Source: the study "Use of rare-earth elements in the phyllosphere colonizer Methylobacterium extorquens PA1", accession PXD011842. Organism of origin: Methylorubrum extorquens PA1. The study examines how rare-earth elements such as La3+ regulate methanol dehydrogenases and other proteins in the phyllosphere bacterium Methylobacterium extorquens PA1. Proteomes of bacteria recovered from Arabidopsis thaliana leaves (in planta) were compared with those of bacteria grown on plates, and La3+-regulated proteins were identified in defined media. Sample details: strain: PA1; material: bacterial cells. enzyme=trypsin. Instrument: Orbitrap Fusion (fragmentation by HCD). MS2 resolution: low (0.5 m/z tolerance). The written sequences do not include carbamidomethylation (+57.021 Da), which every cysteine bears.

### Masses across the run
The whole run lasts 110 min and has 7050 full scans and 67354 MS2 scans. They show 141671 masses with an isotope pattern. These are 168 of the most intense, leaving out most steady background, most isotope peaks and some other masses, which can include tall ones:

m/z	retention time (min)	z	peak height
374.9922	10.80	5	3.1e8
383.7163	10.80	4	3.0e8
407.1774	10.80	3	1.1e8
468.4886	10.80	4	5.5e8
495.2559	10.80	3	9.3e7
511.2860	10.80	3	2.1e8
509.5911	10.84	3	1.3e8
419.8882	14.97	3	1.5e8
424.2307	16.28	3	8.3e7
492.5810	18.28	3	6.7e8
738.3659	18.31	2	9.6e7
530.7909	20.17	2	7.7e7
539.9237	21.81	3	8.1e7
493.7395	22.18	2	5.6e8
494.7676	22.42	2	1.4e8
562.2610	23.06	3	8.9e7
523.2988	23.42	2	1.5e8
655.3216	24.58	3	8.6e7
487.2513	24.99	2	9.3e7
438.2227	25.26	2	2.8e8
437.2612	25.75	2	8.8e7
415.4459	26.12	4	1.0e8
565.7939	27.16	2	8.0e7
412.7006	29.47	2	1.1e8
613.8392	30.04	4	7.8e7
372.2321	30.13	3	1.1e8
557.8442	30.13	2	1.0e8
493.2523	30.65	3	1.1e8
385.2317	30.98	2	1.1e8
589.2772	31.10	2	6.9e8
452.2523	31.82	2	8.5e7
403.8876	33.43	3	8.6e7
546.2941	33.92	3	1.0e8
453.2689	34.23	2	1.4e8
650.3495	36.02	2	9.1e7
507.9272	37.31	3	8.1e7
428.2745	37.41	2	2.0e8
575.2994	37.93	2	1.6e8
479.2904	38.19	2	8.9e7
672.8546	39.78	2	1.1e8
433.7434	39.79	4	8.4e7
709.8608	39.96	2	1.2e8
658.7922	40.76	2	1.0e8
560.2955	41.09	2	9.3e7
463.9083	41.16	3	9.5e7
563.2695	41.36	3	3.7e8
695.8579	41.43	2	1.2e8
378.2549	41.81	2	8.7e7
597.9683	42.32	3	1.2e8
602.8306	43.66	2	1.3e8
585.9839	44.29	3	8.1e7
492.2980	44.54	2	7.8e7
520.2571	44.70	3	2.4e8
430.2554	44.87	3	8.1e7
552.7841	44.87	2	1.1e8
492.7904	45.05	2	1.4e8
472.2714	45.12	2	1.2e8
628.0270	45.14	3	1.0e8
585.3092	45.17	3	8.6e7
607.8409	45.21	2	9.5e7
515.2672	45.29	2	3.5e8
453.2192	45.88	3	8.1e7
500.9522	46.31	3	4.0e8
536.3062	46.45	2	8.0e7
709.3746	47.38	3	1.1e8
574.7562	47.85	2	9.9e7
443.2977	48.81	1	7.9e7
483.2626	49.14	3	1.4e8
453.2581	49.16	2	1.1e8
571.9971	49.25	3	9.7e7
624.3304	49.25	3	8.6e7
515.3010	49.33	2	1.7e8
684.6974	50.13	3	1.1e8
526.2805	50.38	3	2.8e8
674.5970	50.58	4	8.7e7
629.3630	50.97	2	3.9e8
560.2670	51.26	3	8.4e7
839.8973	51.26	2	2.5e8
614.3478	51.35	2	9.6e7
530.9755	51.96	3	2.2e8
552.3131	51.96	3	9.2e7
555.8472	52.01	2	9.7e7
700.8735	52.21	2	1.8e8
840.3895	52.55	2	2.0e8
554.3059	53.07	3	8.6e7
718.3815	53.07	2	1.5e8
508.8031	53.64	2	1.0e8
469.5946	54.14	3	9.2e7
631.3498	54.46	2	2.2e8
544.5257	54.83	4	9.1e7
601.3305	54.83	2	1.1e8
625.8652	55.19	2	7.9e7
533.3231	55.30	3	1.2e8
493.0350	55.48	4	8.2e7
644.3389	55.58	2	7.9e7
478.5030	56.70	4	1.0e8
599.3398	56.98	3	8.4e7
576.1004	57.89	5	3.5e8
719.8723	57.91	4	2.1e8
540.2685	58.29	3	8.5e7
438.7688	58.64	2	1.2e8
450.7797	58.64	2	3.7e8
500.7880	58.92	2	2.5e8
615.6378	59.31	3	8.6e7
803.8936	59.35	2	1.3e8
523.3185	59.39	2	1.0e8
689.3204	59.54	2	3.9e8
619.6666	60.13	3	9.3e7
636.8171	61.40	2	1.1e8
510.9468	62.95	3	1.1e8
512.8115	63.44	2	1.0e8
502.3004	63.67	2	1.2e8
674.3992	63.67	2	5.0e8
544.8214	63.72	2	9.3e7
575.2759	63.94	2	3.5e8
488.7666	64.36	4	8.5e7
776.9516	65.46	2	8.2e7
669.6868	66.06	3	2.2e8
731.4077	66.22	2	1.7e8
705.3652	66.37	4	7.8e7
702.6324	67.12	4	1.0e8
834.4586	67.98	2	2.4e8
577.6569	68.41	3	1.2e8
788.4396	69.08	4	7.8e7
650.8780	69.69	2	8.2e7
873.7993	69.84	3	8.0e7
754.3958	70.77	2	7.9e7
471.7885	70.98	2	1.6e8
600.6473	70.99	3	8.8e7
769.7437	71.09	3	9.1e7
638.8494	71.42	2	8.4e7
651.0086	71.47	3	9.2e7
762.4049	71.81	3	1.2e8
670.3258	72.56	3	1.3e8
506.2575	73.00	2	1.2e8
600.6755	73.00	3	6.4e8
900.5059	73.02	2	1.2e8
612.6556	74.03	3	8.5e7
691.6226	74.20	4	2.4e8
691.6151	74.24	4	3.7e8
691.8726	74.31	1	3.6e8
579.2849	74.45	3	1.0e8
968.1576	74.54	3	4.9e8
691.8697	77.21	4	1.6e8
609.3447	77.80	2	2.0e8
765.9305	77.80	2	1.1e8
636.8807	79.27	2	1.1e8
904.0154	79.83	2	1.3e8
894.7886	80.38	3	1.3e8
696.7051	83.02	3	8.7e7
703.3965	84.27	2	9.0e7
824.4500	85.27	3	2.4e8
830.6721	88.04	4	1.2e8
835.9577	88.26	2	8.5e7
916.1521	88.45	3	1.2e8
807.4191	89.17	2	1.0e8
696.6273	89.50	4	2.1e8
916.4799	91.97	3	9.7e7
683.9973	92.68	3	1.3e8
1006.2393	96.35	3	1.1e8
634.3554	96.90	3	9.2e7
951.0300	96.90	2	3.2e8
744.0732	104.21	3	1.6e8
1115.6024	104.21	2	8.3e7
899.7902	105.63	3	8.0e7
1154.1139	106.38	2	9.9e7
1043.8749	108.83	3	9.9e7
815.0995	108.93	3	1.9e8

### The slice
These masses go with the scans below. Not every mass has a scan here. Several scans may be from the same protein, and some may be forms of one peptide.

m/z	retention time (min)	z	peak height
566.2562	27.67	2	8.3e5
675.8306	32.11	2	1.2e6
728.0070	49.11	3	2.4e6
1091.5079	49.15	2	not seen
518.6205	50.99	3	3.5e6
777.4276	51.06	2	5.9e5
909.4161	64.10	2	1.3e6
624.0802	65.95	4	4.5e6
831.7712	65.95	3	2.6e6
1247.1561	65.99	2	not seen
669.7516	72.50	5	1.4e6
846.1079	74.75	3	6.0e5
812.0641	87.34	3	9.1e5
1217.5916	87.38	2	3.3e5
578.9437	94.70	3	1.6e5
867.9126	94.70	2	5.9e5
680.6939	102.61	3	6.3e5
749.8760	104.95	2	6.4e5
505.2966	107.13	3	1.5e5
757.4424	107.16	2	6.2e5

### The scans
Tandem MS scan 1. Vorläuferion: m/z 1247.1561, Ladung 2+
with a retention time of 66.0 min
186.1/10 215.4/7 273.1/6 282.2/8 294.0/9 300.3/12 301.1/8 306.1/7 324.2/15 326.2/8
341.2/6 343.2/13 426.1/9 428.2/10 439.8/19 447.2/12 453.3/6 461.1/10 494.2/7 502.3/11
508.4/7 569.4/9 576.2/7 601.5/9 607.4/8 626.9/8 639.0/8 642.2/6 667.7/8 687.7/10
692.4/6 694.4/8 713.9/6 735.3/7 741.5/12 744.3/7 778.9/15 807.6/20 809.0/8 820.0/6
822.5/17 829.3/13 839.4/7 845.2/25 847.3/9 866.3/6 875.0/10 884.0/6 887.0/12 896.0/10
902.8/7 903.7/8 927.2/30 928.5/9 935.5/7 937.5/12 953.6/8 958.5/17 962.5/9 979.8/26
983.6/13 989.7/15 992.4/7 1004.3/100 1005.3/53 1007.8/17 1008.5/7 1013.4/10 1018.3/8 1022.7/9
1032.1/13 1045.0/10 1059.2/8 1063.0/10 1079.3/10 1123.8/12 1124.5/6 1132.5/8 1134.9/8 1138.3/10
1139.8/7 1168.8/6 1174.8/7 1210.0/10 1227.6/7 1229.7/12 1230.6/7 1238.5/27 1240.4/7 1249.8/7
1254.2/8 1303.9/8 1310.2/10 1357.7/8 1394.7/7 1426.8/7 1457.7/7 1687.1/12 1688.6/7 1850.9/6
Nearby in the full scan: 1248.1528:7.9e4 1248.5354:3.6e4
Proposed sequence: HADIGISLPGTGESPSAPVFIDGKK (90%)
Annotation: 306.1 (b(3)-H2O) | 324.2 (b(3)) | 447.2 (y(4)) | 494.2 (b(5)) | 607.4 (b(6)) | 694.4 (b(7)) | 807.6 (b(8)) | 903.7 (y(8)) | 1238.5 (parent-H2O++) | 1357.7 (y(13)-NH3) | 1687.1 (y(17))

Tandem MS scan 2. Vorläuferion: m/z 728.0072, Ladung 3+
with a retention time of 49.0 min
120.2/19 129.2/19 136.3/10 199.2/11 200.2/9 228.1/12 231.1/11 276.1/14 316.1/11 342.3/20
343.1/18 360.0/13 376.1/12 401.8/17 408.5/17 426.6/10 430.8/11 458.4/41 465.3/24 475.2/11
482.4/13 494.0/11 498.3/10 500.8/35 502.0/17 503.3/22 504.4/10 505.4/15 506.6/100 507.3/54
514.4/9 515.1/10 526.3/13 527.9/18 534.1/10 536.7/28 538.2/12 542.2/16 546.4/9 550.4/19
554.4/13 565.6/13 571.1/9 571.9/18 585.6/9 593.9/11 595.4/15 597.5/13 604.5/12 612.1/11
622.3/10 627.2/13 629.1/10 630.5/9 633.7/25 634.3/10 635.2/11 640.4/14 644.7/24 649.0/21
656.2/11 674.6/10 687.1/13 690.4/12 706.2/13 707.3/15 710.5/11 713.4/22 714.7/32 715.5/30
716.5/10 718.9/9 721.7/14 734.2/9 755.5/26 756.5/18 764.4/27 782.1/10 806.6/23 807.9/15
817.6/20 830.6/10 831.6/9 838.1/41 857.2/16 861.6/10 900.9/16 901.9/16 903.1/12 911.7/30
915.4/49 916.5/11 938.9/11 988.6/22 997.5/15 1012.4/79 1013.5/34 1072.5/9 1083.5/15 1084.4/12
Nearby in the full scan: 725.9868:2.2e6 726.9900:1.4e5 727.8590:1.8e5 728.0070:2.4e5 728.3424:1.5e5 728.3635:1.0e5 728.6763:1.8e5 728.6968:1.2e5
Proposed sequence: FQKVPEDALAAPCGCYAER (98%)
Annotation: 276.1 (b(2)) | 458.4 (b(8)++ or y(7)++) | 503.3 (b(4)) | 504.4 (b(4) 13C) | 506.6 (y(8)++) | 515.1 (b(9)++) | 538.2 (y(4)) | 550.4 (b(10)++) | 634.3 (y(11)++ or b(12)++) | 714.7 (b(13)++) | 915.4 (y(7)) | 916.5 (y(7) 13C) | 1012.4 (y(8)) | 1013.5 (y(8) 13C) | 1083.5 (y(9)) | 1084.4 (y(9) 13C)

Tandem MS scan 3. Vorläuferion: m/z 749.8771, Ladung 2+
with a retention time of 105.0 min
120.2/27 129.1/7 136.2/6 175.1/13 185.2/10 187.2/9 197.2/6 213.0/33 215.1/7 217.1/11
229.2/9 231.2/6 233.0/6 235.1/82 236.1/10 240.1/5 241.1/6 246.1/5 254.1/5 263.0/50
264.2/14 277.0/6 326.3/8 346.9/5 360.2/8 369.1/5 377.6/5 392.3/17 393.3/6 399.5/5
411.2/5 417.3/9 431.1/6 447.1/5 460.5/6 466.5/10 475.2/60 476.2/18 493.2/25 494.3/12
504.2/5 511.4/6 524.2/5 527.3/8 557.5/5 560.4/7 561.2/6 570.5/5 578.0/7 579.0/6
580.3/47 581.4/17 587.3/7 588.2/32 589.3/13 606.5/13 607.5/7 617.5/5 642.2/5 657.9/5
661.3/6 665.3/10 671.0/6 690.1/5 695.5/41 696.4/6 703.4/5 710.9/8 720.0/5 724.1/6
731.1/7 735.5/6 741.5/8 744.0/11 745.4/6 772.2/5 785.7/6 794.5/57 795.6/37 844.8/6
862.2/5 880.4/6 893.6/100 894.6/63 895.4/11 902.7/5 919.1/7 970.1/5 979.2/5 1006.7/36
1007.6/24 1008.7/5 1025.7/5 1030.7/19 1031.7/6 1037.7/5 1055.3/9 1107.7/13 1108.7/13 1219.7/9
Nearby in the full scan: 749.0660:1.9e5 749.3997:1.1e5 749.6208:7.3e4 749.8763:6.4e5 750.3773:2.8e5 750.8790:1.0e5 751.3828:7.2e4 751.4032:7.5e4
Proposed sequence: DFETIVVDYIER (99%)
Annotation: 120.2 (immonium F) | 136.2 (immonium Y) | 175.1 (y(1)) | 235.1 (a(2)) | 263.0 (b(2)) | 392.3 (b(3)) | 393.3 (b(3) 13C) | 417.3 (y(3)) | 475.2 (b(4)-H2O) | 476.2 (b(4)-H2O 13C) | 493.2 (b(4)) | 580.3 (y(4)) | 581.4 (y(4) 13C) | 588.2 (b(5)-H2O) | 589.3 (b(5)-H2O 13C) | 606.5 (b(5)) | 607.5 (b(5) 13C) | 695.5 (y(5)) | 696.4 (y(5) 13C) | 794.5 (y(6)) | 795.6 (y(6) 13C) | 893.6 (y(7)) | 894.6 (y(7) 13C) | 1006.7 (y(8)) | 1007.6 (y(8) 13C) | 1107.7 (y(9)) | 1219.7 (y(10)-NH3)

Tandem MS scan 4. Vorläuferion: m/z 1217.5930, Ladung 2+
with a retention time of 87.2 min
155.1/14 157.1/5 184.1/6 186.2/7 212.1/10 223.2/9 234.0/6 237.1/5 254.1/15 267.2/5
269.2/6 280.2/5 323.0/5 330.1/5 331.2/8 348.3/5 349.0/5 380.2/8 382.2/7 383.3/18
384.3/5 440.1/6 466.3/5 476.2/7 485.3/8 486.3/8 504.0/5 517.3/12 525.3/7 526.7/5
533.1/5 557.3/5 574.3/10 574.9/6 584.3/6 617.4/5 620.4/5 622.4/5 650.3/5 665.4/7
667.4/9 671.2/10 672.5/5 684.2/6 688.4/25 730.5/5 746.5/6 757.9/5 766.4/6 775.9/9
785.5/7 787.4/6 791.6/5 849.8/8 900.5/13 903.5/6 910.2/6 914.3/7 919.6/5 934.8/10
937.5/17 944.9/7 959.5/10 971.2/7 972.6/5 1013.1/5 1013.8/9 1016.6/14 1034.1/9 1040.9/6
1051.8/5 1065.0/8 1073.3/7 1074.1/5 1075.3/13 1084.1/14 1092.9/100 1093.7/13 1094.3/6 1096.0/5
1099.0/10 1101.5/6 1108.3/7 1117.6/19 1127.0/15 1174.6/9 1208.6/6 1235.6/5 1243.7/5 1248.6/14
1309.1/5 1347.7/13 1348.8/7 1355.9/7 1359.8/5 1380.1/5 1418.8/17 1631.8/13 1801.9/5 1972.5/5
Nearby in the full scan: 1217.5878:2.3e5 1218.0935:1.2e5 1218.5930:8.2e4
Proposed sequence: SYPGVEGLNVAVMGCIVNGPGESK (99%)
Annotation: 223.2 (a(2)) | 330.1 (b(3)-H2O) | 331.2 (b(3)-NH3) | 348.3 (b(3)) | 486.3 (b(5)-H2O) | 517.3 (y(5)) | 557.3 (y(6)-NH3) | 574.3 (y(6)) | 672.5 (b(7)-H2O) | 688.4 (y(7)) | 785.5 (b(8)-H2O) | 787.4 (y(8)) | 900.5 (y(9)) | 1016.6 (b(10)) | 1092.9 (y(22)++) | 1117.6 (y(11)) | 1174.6 (y(23)++) | 1248.6 (y(12)) | 1347.7 (y(13)) | 1348.8 (y(13) 13C) | 1418.8 (y(14)) | 1631.8 (y(16)) | 1801.9 (y(18))

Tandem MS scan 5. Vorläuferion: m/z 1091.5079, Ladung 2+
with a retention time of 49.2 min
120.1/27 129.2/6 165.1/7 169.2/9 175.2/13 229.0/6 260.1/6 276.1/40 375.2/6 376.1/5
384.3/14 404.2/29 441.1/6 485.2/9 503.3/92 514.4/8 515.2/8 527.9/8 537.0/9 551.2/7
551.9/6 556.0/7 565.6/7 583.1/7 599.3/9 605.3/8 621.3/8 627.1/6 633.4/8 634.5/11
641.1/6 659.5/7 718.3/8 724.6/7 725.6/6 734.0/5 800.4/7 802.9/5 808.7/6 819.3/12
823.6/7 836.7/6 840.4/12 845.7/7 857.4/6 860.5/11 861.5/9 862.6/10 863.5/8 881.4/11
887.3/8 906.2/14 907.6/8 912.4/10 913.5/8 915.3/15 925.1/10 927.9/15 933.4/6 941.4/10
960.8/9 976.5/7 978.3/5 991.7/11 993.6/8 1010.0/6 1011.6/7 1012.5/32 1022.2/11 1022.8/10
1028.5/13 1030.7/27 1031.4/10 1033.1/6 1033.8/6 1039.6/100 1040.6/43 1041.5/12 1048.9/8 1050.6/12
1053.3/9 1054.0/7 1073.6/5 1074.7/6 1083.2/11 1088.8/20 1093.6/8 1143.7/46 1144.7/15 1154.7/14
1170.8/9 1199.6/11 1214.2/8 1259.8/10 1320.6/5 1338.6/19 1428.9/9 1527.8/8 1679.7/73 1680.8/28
Same neutral mass as scan 2, in a different charge state and at about the same time. Recurring here: that scan's b(2), b(4), y(7) and y(8).
Proposed sequence: FQKVPEDALAAPCGCYAER (99%)
Annotation: 175.2 (y(1)) | 276.1 (b(2)) | 375.2 (y(3)) | 404.2 (b(3)) | 485.2 (b(4)-H2O) | 503.3 (b(4)) | 634.5 (y(11)++ or b(12)++) | 718.3 (y(13)-H2O++) | 840.4 (y(15)++) | 915.3 (y(7)) | 1011.6 (b(9)-NH3) | 1012.5 (y(8)) | 1028.5 (b(9)) | 1320.6 (y(12)-H2O) | 1338.6 (y(12)) | 1679.7 (y(15)) | 1680.8 (y(15) 13C)

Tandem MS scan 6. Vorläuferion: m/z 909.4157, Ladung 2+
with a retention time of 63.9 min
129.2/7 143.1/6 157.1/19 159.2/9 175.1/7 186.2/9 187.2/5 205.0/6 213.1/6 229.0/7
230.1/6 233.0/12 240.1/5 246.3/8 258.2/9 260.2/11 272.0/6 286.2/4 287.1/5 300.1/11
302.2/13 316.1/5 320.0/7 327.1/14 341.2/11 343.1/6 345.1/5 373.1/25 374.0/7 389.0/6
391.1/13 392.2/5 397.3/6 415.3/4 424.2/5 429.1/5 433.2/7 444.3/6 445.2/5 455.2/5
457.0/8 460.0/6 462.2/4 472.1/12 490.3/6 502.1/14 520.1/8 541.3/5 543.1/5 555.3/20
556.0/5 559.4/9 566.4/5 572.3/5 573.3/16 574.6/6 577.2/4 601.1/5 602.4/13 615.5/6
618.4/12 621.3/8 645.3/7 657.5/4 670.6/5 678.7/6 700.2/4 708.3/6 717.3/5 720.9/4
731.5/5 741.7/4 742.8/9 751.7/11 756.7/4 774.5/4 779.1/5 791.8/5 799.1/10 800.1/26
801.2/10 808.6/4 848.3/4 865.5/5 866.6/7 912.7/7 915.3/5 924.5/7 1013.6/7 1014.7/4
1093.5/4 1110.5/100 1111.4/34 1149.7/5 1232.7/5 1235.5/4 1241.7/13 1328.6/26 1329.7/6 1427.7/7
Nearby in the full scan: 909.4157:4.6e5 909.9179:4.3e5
Proposed sequence: TMSAVSMPTICETYAR (99%)
Annotation: 157.1 (y(1)-H2O) | 175.1 (y(1)) | 205.0 (a(2)) | 233.0 (b(2)) | 246.3 (y(2)) | 302.2 (b(3)-H2O) | 320.0 (b(3)) | 373.1 (b(4)-H2O) | 374.0 (b(4)-H2O 13C) | 391.1 (b(4)) | 462.2 (a(5)) | 472.1 (b(5)-H2O) | 490.3 (b(5)) | 559.4 (b(6)-H2O) | 577.2 (b(6)) | 621.3 (y(5)-H2O or y(10)++) | 708.3 (b(7)) | 799.1 (y(6)) | 1093.5 (y(9)-NH3) | 1110.5 (y(9)) | 1111.4 (y(9) 13C) | 1241.7 (y(10)) | 1328.6 (y(11)) | 1329.7 (y(11) 13C) | 1427.7 (y(12))

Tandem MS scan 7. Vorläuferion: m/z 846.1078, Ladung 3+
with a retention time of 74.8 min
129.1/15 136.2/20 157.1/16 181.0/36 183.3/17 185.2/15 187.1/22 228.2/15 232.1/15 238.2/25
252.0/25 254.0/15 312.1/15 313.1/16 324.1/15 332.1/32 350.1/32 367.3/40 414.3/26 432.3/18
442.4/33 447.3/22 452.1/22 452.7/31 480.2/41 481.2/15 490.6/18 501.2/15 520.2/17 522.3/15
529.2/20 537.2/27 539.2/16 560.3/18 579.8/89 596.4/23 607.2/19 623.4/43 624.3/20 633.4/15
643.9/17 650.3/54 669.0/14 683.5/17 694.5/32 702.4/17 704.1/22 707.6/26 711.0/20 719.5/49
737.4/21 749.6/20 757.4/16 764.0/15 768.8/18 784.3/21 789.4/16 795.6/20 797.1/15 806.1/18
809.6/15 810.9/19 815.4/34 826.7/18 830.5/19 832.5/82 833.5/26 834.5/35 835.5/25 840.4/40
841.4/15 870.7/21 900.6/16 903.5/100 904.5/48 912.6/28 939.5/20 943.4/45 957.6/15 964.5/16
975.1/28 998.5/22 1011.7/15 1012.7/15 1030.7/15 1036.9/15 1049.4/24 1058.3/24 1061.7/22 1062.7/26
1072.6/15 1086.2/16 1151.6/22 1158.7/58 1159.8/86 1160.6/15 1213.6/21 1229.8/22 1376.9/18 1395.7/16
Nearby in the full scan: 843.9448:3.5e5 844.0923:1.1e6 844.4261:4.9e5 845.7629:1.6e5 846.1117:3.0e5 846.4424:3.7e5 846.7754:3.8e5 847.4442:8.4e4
Relative to scan 1, the neutral mass is about 43.00 Da heavier. Shared peaks include that scan's y(4) and y(8). Moved by the same mass: scan 1's b(5) to 537.2, b(6) to 650.3, b(7) to 737.4.
Proposed sequence: [Carbamyl]-HADIGISLPGTGESPSAPVFIDGKK (90%)
Annotation: 181.0 (b(1)) | 332.1 (y(3)) | 447.3 (y(4)) | 480.2 (b(4)) | 481.2 (b(4) 13C) | 537.2 (b(5)) | 560.3 (y(5)) | 579.8 (y(11)++) | 623.4 (y(12)++) | 650.3 (b(6)) | 737.4 (b(7)) | 789.4 (y(7)-NH3) | 795.6 (y(16)++) | 840.4 (parent-H2O+++) | 900.6 (y(18)++) | 903.5 (y(8)) | 904.5 (y(8) 13C) | 1061.7 (y(10)) | 1158.7 (y(11))

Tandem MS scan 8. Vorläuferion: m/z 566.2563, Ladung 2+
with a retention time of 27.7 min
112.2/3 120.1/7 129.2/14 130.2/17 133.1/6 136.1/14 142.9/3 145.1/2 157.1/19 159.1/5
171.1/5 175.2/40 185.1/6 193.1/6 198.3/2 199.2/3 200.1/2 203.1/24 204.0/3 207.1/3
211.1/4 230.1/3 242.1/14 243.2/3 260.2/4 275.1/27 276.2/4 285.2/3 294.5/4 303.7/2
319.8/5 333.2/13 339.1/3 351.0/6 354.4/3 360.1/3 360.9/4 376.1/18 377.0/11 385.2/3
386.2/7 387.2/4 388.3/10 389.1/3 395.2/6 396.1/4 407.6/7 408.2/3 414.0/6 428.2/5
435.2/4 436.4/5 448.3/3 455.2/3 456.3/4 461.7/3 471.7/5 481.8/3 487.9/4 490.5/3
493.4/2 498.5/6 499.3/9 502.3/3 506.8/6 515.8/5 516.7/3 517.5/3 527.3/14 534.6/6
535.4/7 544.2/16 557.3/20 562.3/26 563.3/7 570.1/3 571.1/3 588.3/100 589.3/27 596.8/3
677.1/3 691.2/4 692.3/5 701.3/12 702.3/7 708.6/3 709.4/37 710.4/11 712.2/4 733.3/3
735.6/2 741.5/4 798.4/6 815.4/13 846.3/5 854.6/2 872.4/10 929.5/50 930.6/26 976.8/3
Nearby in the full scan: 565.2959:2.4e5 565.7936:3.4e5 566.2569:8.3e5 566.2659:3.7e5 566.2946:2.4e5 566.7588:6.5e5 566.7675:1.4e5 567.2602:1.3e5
Proposed sequence: TTGYFNDSAR (99%)
Annotation: 120.1 (immonium F) | 136.1 (immonium Y) | 157.1 (y(1)-H2O) | 175.2 (y(1) or a(2)) | 185.1 (b(2)-H2O) | 203.1 (b(2)) | 242.1 (b(3)-H2O) | 260.2 (b(3)) | 333.2 (y(3)) | 448.3 (y(4)) | 544.2 (y(5)-H2O) | 557.3 (parent-H2O++) | 562.3 (y(5)) | 563.3 (y(5) 13C) | 692.3 (y(6)-NH3) | 709.4 (y(6)) | 710.4 (y(6) 13C) | 872.4 (y(7)) | 929.5 (y(8)) | 930.6 (y(8) 13C)

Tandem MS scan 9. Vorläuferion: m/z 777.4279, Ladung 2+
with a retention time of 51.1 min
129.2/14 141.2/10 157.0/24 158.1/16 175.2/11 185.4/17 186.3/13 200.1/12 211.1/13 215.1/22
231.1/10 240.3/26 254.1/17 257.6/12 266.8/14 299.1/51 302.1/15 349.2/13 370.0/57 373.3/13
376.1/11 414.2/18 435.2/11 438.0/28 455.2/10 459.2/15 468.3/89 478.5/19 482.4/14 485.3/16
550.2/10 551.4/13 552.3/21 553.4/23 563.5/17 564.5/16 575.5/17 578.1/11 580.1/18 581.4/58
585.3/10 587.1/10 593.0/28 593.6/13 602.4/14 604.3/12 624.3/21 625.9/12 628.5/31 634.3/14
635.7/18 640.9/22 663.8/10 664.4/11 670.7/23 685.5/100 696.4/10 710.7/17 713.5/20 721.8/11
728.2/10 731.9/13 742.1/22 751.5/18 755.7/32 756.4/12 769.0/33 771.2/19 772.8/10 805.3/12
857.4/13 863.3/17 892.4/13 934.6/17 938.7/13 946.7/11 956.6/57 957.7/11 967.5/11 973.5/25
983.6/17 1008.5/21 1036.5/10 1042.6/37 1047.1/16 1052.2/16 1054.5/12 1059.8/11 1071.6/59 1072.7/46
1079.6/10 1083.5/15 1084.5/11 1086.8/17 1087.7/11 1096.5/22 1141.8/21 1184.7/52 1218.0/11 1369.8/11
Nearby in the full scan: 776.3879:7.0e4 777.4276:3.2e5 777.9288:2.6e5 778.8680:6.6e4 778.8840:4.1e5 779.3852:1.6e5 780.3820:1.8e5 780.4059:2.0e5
Proposed sequence: ALNALDSCKLPRPV (99%)
Annotation: 157.0 (a(2)) | 215.1 (y(2)) | 299.1 (b(3)) | 370.0 (b(4)) | 468.3 (y(4)) | 563.5 (y(5)-H2O) | 581.4 (y(5)) | 628.5 (y(11)++) | 685.5 (y(12)++ or b(7)) | 742.1 (y(13)++) | 956.6 (y(8)) | 957.7 (y(8) 13C) | 973.5 (b(9)) | 1071.6 (y(9)) | 1072.7 (y(9) 13C) | 1086.8 (b(10)) | 1087.7 (b(10) 13C) | 1184.7 (y(10)) | 1369.8 (y(12))

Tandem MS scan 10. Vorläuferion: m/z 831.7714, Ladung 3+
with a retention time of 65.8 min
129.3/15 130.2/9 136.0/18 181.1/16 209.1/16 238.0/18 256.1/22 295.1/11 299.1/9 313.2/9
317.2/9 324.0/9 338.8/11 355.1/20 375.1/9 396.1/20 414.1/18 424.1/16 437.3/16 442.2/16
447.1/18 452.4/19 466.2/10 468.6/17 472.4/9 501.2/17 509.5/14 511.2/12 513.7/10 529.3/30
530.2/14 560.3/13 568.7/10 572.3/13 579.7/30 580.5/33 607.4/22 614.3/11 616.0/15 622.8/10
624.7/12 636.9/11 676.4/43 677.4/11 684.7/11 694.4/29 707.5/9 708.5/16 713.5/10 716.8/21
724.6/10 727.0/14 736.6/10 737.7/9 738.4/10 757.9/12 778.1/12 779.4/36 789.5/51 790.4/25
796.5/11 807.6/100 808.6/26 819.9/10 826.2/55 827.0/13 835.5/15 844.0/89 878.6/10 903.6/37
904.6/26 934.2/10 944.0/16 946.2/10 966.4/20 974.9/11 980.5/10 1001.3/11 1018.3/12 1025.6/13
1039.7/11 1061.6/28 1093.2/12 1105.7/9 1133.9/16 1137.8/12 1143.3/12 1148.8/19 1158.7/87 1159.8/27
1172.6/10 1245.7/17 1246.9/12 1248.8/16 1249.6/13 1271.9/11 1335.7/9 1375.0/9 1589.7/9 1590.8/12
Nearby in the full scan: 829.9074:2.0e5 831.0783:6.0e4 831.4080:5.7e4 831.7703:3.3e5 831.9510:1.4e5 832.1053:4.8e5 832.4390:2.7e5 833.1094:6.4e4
The same neutral mass as scan 1, at another charge and at about the same time. The peaks in common include that scan's b(3), b(6), b(7), b(8), y(4) and y(8).
Proposed sequence: HADIGISLPGTGESPSAPVFIDGKK (98%)
Annotation: 181.1 (a(2)) | 209.1 (b(2)) | 324.0 (b(3)) | 437.3 (b(4)) | 447.1 (y(4)) | 560.3 (y(5) or b(12)++) | 607.4 (b(6)) | 616.0 (b(13)-H2O++) | 676.4 (b(7)-H2O) | 677.4 (b(7)-H2O 13C) | 694.4 (b(7)) | 707.5 (y(6)) | 716.8 (b(15)++ or y(14)++) | 779.4 (a(8)) | 789.5 (b(8)-H2O or y(7)-NH3) | 807.6 (b(8)) | 808.6 (b(8) 13C) | 826.2 (parent-H2O+++) | 844.0 (y(17)++) | 903.6 (y(8)) | 944.0 (y(19)++) | 1061.6 (y(10)) | 1143.3 (y(23)++) | 1158.7 (y(11)) | 1159.8 (y(11) 13C) | 1245.7 (y(12)) | 1246.9 (y(12) 13C) | 1248.8 (b(13)) | 1249.6 (b(13) 13C) | 1335.7 (b(14)) | 1589.7 (y(16)) | 1590.8 (b(17))

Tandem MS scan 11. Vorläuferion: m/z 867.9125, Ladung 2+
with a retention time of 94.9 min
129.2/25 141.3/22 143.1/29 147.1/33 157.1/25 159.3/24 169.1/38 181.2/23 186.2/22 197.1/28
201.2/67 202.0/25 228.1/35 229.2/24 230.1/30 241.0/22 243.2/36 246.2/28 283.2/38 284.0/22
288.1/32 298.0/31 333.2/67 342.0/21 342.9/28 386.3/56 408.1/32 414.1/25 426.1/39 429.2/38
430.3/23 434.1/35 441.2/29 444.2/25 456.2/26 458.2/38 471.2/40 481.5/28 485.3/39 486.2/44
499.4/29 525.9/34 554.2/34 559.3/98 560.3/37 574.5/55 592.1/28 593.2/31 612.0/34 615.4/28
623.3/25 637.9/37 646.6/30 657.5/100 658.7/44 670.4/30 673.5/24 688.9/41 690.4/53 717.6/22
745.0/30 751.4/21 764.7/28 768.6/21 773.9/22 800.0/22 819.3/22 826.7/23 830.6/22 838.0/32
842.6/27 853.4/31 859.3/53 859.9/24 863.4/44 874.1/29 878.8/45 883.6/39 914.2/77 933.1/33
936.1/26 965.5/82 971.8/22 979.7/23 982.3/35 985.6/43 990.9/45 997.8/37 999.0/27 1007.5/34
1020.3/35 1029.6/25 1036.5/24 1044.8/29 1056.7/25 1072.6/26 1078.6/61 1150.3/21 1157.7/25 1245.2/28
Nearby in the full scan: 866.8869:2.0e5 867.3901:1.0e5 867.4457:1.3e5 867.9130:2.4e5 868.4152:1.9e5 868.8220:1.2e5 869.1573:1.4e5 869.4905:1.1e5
Proposed sequence: DIQNWISTSMPEWK (99%)
Annotation: 129.2 (y(1)-H2O) | 147.1 (y(1)) | 159.3 (immonium W) | 201.2 (a(2)) | 229.2 (b(2)) | 333.2 (y(2)) | 471.2 (b(4)) | 559.3 (y(4)) | 560.3 (y(4) 13C) | 690.4 (y(5)) | 859.3 (parent-H2O++) | 965.5 (y(8)) | 1078.6 (y(9))

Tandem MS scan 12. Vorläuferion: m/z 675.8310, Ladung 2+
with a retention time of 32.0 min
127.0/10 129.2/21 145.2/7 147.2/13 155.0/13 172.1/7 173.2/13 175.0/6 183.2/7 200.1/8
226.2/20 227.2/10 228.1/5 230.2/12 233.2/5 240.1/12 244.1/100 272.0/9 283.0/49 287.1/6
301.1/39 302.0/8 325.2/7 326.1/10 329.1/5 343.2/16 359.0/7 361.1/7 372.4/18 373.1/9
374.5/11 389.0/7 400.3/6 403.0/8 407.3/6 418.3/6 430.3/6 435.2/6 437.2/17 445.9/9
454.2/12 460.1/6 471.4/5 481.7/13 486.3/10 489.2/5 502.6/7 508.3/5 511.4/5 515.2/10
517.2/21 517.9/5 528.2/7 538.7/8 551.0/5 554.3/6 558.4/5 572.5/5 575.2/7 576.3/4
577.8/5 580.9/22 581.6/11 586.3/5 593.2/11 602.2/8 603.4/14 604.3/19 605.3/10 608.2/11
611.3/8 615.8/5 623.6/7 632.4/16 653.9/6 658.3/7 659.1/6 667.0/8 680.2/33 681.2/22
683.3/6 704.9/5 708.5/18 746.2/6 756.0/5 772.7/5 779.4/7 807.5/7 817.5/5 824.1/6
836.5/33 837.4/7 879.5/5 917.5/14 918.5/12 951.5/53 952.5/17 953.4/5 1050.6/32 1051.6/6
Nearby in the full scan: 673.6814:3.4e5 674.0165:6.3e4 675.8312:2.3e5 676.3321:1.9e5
Proposed sequence: ATQVDGVYSADPK (99%)
Annotation: 129.2 (y(1)-H2O) | 145.2 (a(2)) | 147.2 (y(1)) | 155.0 (b(2)-H2O) | 173.2 (b(2)) | 226.2 (y(2)-H2O) | 244.1 (y(2)) | 283.0 (b(3)-H2O) | 301.1 (b(3)) | 372.4 (a(4)) | 400.3 (b(4)) | 430.3 (y(4)) | 515.2 (b(5)) | 517.2 (y(5)) | 554.3 (b(6)-H2O) | 572.5 (b(6)) | 667.0 (parent-H2O++) | 680.2 (y(6)) | 779.4 (y(7)) | 836.5 (y(8)) | 837.4 (y(8) 13C) | 951.5 (y(9)) | 952.5 (y(9) 13C) | 1050.6 (y(10)) | 1051.6 (y(10) 13C)

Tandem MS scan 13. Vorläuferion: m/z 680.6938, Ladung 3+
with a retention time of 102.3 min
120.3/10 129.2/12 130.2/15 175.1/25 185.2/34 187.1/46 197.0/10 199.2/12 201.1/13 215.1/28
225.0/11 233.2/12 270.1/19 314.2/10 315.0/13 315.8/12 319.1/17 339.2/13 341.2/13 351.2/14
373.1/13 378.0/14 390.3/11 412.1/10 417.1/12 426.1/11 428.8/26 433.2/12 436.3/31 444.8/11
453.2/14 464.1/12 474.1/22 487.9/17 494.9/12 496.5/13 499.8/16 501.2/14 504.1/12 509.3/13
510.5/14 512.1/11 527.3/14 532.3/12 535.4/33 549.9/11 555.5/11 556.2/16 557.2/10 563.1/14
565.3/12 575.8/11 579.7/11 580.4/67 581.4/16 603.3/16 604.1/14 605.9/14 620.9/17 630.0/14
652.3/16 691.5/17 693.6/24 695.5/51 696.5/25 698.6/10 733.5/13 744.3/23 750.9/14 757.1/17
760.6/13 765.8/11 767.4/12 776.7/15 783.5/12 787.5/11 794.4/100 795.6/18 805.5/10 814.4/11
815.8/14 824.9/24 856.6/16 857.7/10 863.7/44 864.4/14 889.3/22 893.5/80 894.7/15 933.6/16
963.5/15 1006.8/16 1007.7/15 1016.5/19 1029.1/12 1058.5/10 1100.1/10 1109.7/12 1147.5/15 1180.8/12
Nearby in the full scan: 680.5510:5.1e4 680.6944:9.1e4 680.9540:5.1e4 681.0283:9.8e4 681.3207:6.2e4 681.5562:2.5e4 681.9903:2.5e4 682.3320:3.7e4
Relative to scan 3, this peptide measures about 541.32 Da heavier. The peaks in common include scan 3's y(1), y(3), y(4), y(5), y(6), y(7) and y(8). Shifted by that mass: scan 3's b(5) to 1147.5 (b(11) here).
Proposed sequence: GATLAKDFETIVVDYIER (99%)
Annotation: 120.3 (immonium F) | 129.2 (b(2)) | 175.1 (y(1)) | 417.1 (y(3)) | 580.4 (y(4)) | 581.4 (y(4) 13C) | 695.5 (y(5)) | 696.5 (y(5) 13C) | 787.5 (b(8)-NH3) | 794.4 (y(6)) | 795.6 (y(6) 13C) | 893.5 (y(7)) | 933.6 (b(17)++ or b(9)) | 1006.8 (y(8)) | 1147.5 (b(11))

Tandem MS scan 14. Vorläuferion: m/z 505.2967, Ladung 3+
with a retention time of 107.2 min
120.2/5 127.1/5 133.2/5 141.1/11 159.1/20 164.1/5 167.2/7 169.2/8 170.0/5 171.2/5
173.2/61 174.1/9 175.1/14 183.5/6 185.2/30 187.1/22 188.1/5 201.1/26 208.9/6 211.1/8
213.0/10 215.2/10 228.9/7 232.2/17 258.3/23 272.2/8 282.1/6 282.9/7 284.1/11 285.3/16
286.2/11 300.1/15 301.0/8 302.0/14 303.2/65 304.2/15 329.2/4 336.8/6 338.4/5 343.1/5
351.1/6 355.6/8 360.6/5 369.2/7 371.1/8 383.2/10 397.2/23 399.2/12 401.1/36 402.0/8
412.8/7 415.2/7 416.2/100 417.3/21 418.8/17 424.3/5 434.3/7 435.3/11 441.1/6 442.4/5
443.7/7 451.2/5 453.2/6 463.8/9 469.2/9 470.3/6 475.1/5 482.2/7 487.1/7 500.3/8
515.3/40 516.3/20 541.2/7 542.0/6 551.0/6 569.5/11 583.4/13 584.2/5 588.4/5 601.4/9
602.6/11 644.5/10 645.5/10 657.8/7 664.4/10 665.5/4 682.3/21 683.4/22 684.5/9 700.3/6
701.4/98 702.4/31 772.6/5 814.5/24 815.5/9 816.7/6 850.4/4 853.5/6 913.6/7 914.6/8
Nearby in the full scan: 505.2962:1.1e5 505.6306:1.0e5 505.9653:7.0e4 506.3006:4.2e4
Proposed sequence: SLTLWVIGEVLAGR (99%)
Annotation: 159.1 (immonium W) | 173.2 (a(2)) | 175.1 (y(1)) | 201.1 (b(2)) | 232.2 (y(2)) | 258.3 (y(5)++) | 303.2 (y(3)) | 415.2 (b(4)) | 416.2 (y(4)) | 417.3 (y(4) 13C) | 500.3 (b(9)++) | 515.3 (y(5)) | 601.4 (b(5)) | 644.5 (y(6)) | 700.3 (b(6)) | 701.4 (y(7)) | 702.4 (y(7) 13C) | 814.5 (y(8)) | 815.5 (y(8) 13C) | 913.6 (y(9))

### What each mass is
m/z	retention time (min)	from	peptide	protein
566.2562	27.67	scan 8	TTGYFNDSAR	Lipoprotein (A0AAX3WKP3)
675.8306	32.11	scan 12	ATQVDGVYSADPK	pyrH
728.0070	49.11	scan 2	FQKVPEDALAAPCGCYAER	Lipoprotein (A0AAX3WKP3)
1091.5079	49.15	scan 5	FQKVPEDALAAPCGCYAER	Lipoprotein (A0AAX3WKP3)
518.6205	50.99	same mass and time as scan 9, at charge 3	ALNALDSCKLPRPV	Lipoprotein (A0AAX3WKP3)
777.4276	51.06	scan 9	ALNALDSCKLPRPV	Lipoprotein (A0AAX3WKP3)
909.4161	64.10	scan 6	TMSAVSMPTICETYAR	pyrH
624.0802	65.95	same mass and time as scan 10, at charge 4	HADIGISLPGTGESPSAPVFIDGKK	ispG
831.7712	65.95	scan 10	HADIGISLPGTGESPSAPVFIDGKK	ispG
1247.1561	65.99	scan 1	HADIGISLPGTGESPSAPVFIDGKK	ispG
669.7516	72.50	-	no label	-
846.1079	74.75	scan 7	[Carbamyl]-HADIGISLPGTGESPSAPVFIDGKK	ispG
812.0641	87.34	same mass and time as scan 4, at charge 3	SYPGVEGLNVAVMGCIVNGPGESK	ispG
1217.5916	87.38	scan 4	SYPGVEGLNVAVMGCIVNGPGESK	ispG
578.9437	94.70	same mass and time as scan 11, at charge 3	DIQNWISTSMPEWK	ispG
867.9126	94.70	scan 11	DIQNWISTSMPEWK	ispG
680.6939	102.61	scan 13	GATLAKDFETIVVDYIER	ispG
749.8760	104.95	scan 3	DFETIVVDYIER	ispG
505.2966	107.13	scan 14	SLTLWVIGEVLAGR	Beta-lactamase hydrolase-like protein phosphatase-like domain-containing protein (A0A2N9AVV8)
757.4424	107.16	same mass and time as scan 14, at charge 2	SLTLWVIGEVLAGR	Beta-lactamase hydrolase-like protein phosphatase-like domain-containing protein (A0A2N9AVV8)

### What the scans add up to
- Scans 1, 3, 4, 7, 10, 11 and 13: 5 peptides of 4-hydroxy-3-methylbut-2-en-1-yl diphosphate synthase (flavodoxin) (ispG, A0A2N9AUL0, Methylorubrum extorquens). These scans cover residues 345-358, 360-408 and 414-431 of its 442 residues.
- Scans 2, 5, 8 and 9: 3 peptides of Lipoprotein (KEC54_11535, A0AAX3WKP3, Methylorubrum extorquens). These scans cover residues 68-86, 101-110 and 113-126 of its 126 residues.
- Scans 6 and 12: 2 peptides of Uridylate kinase (pyrH, A0A2N9AT17, Methylorubrum extorquens). These scans cover residues 103-118 and 163-175 of its 240 residues.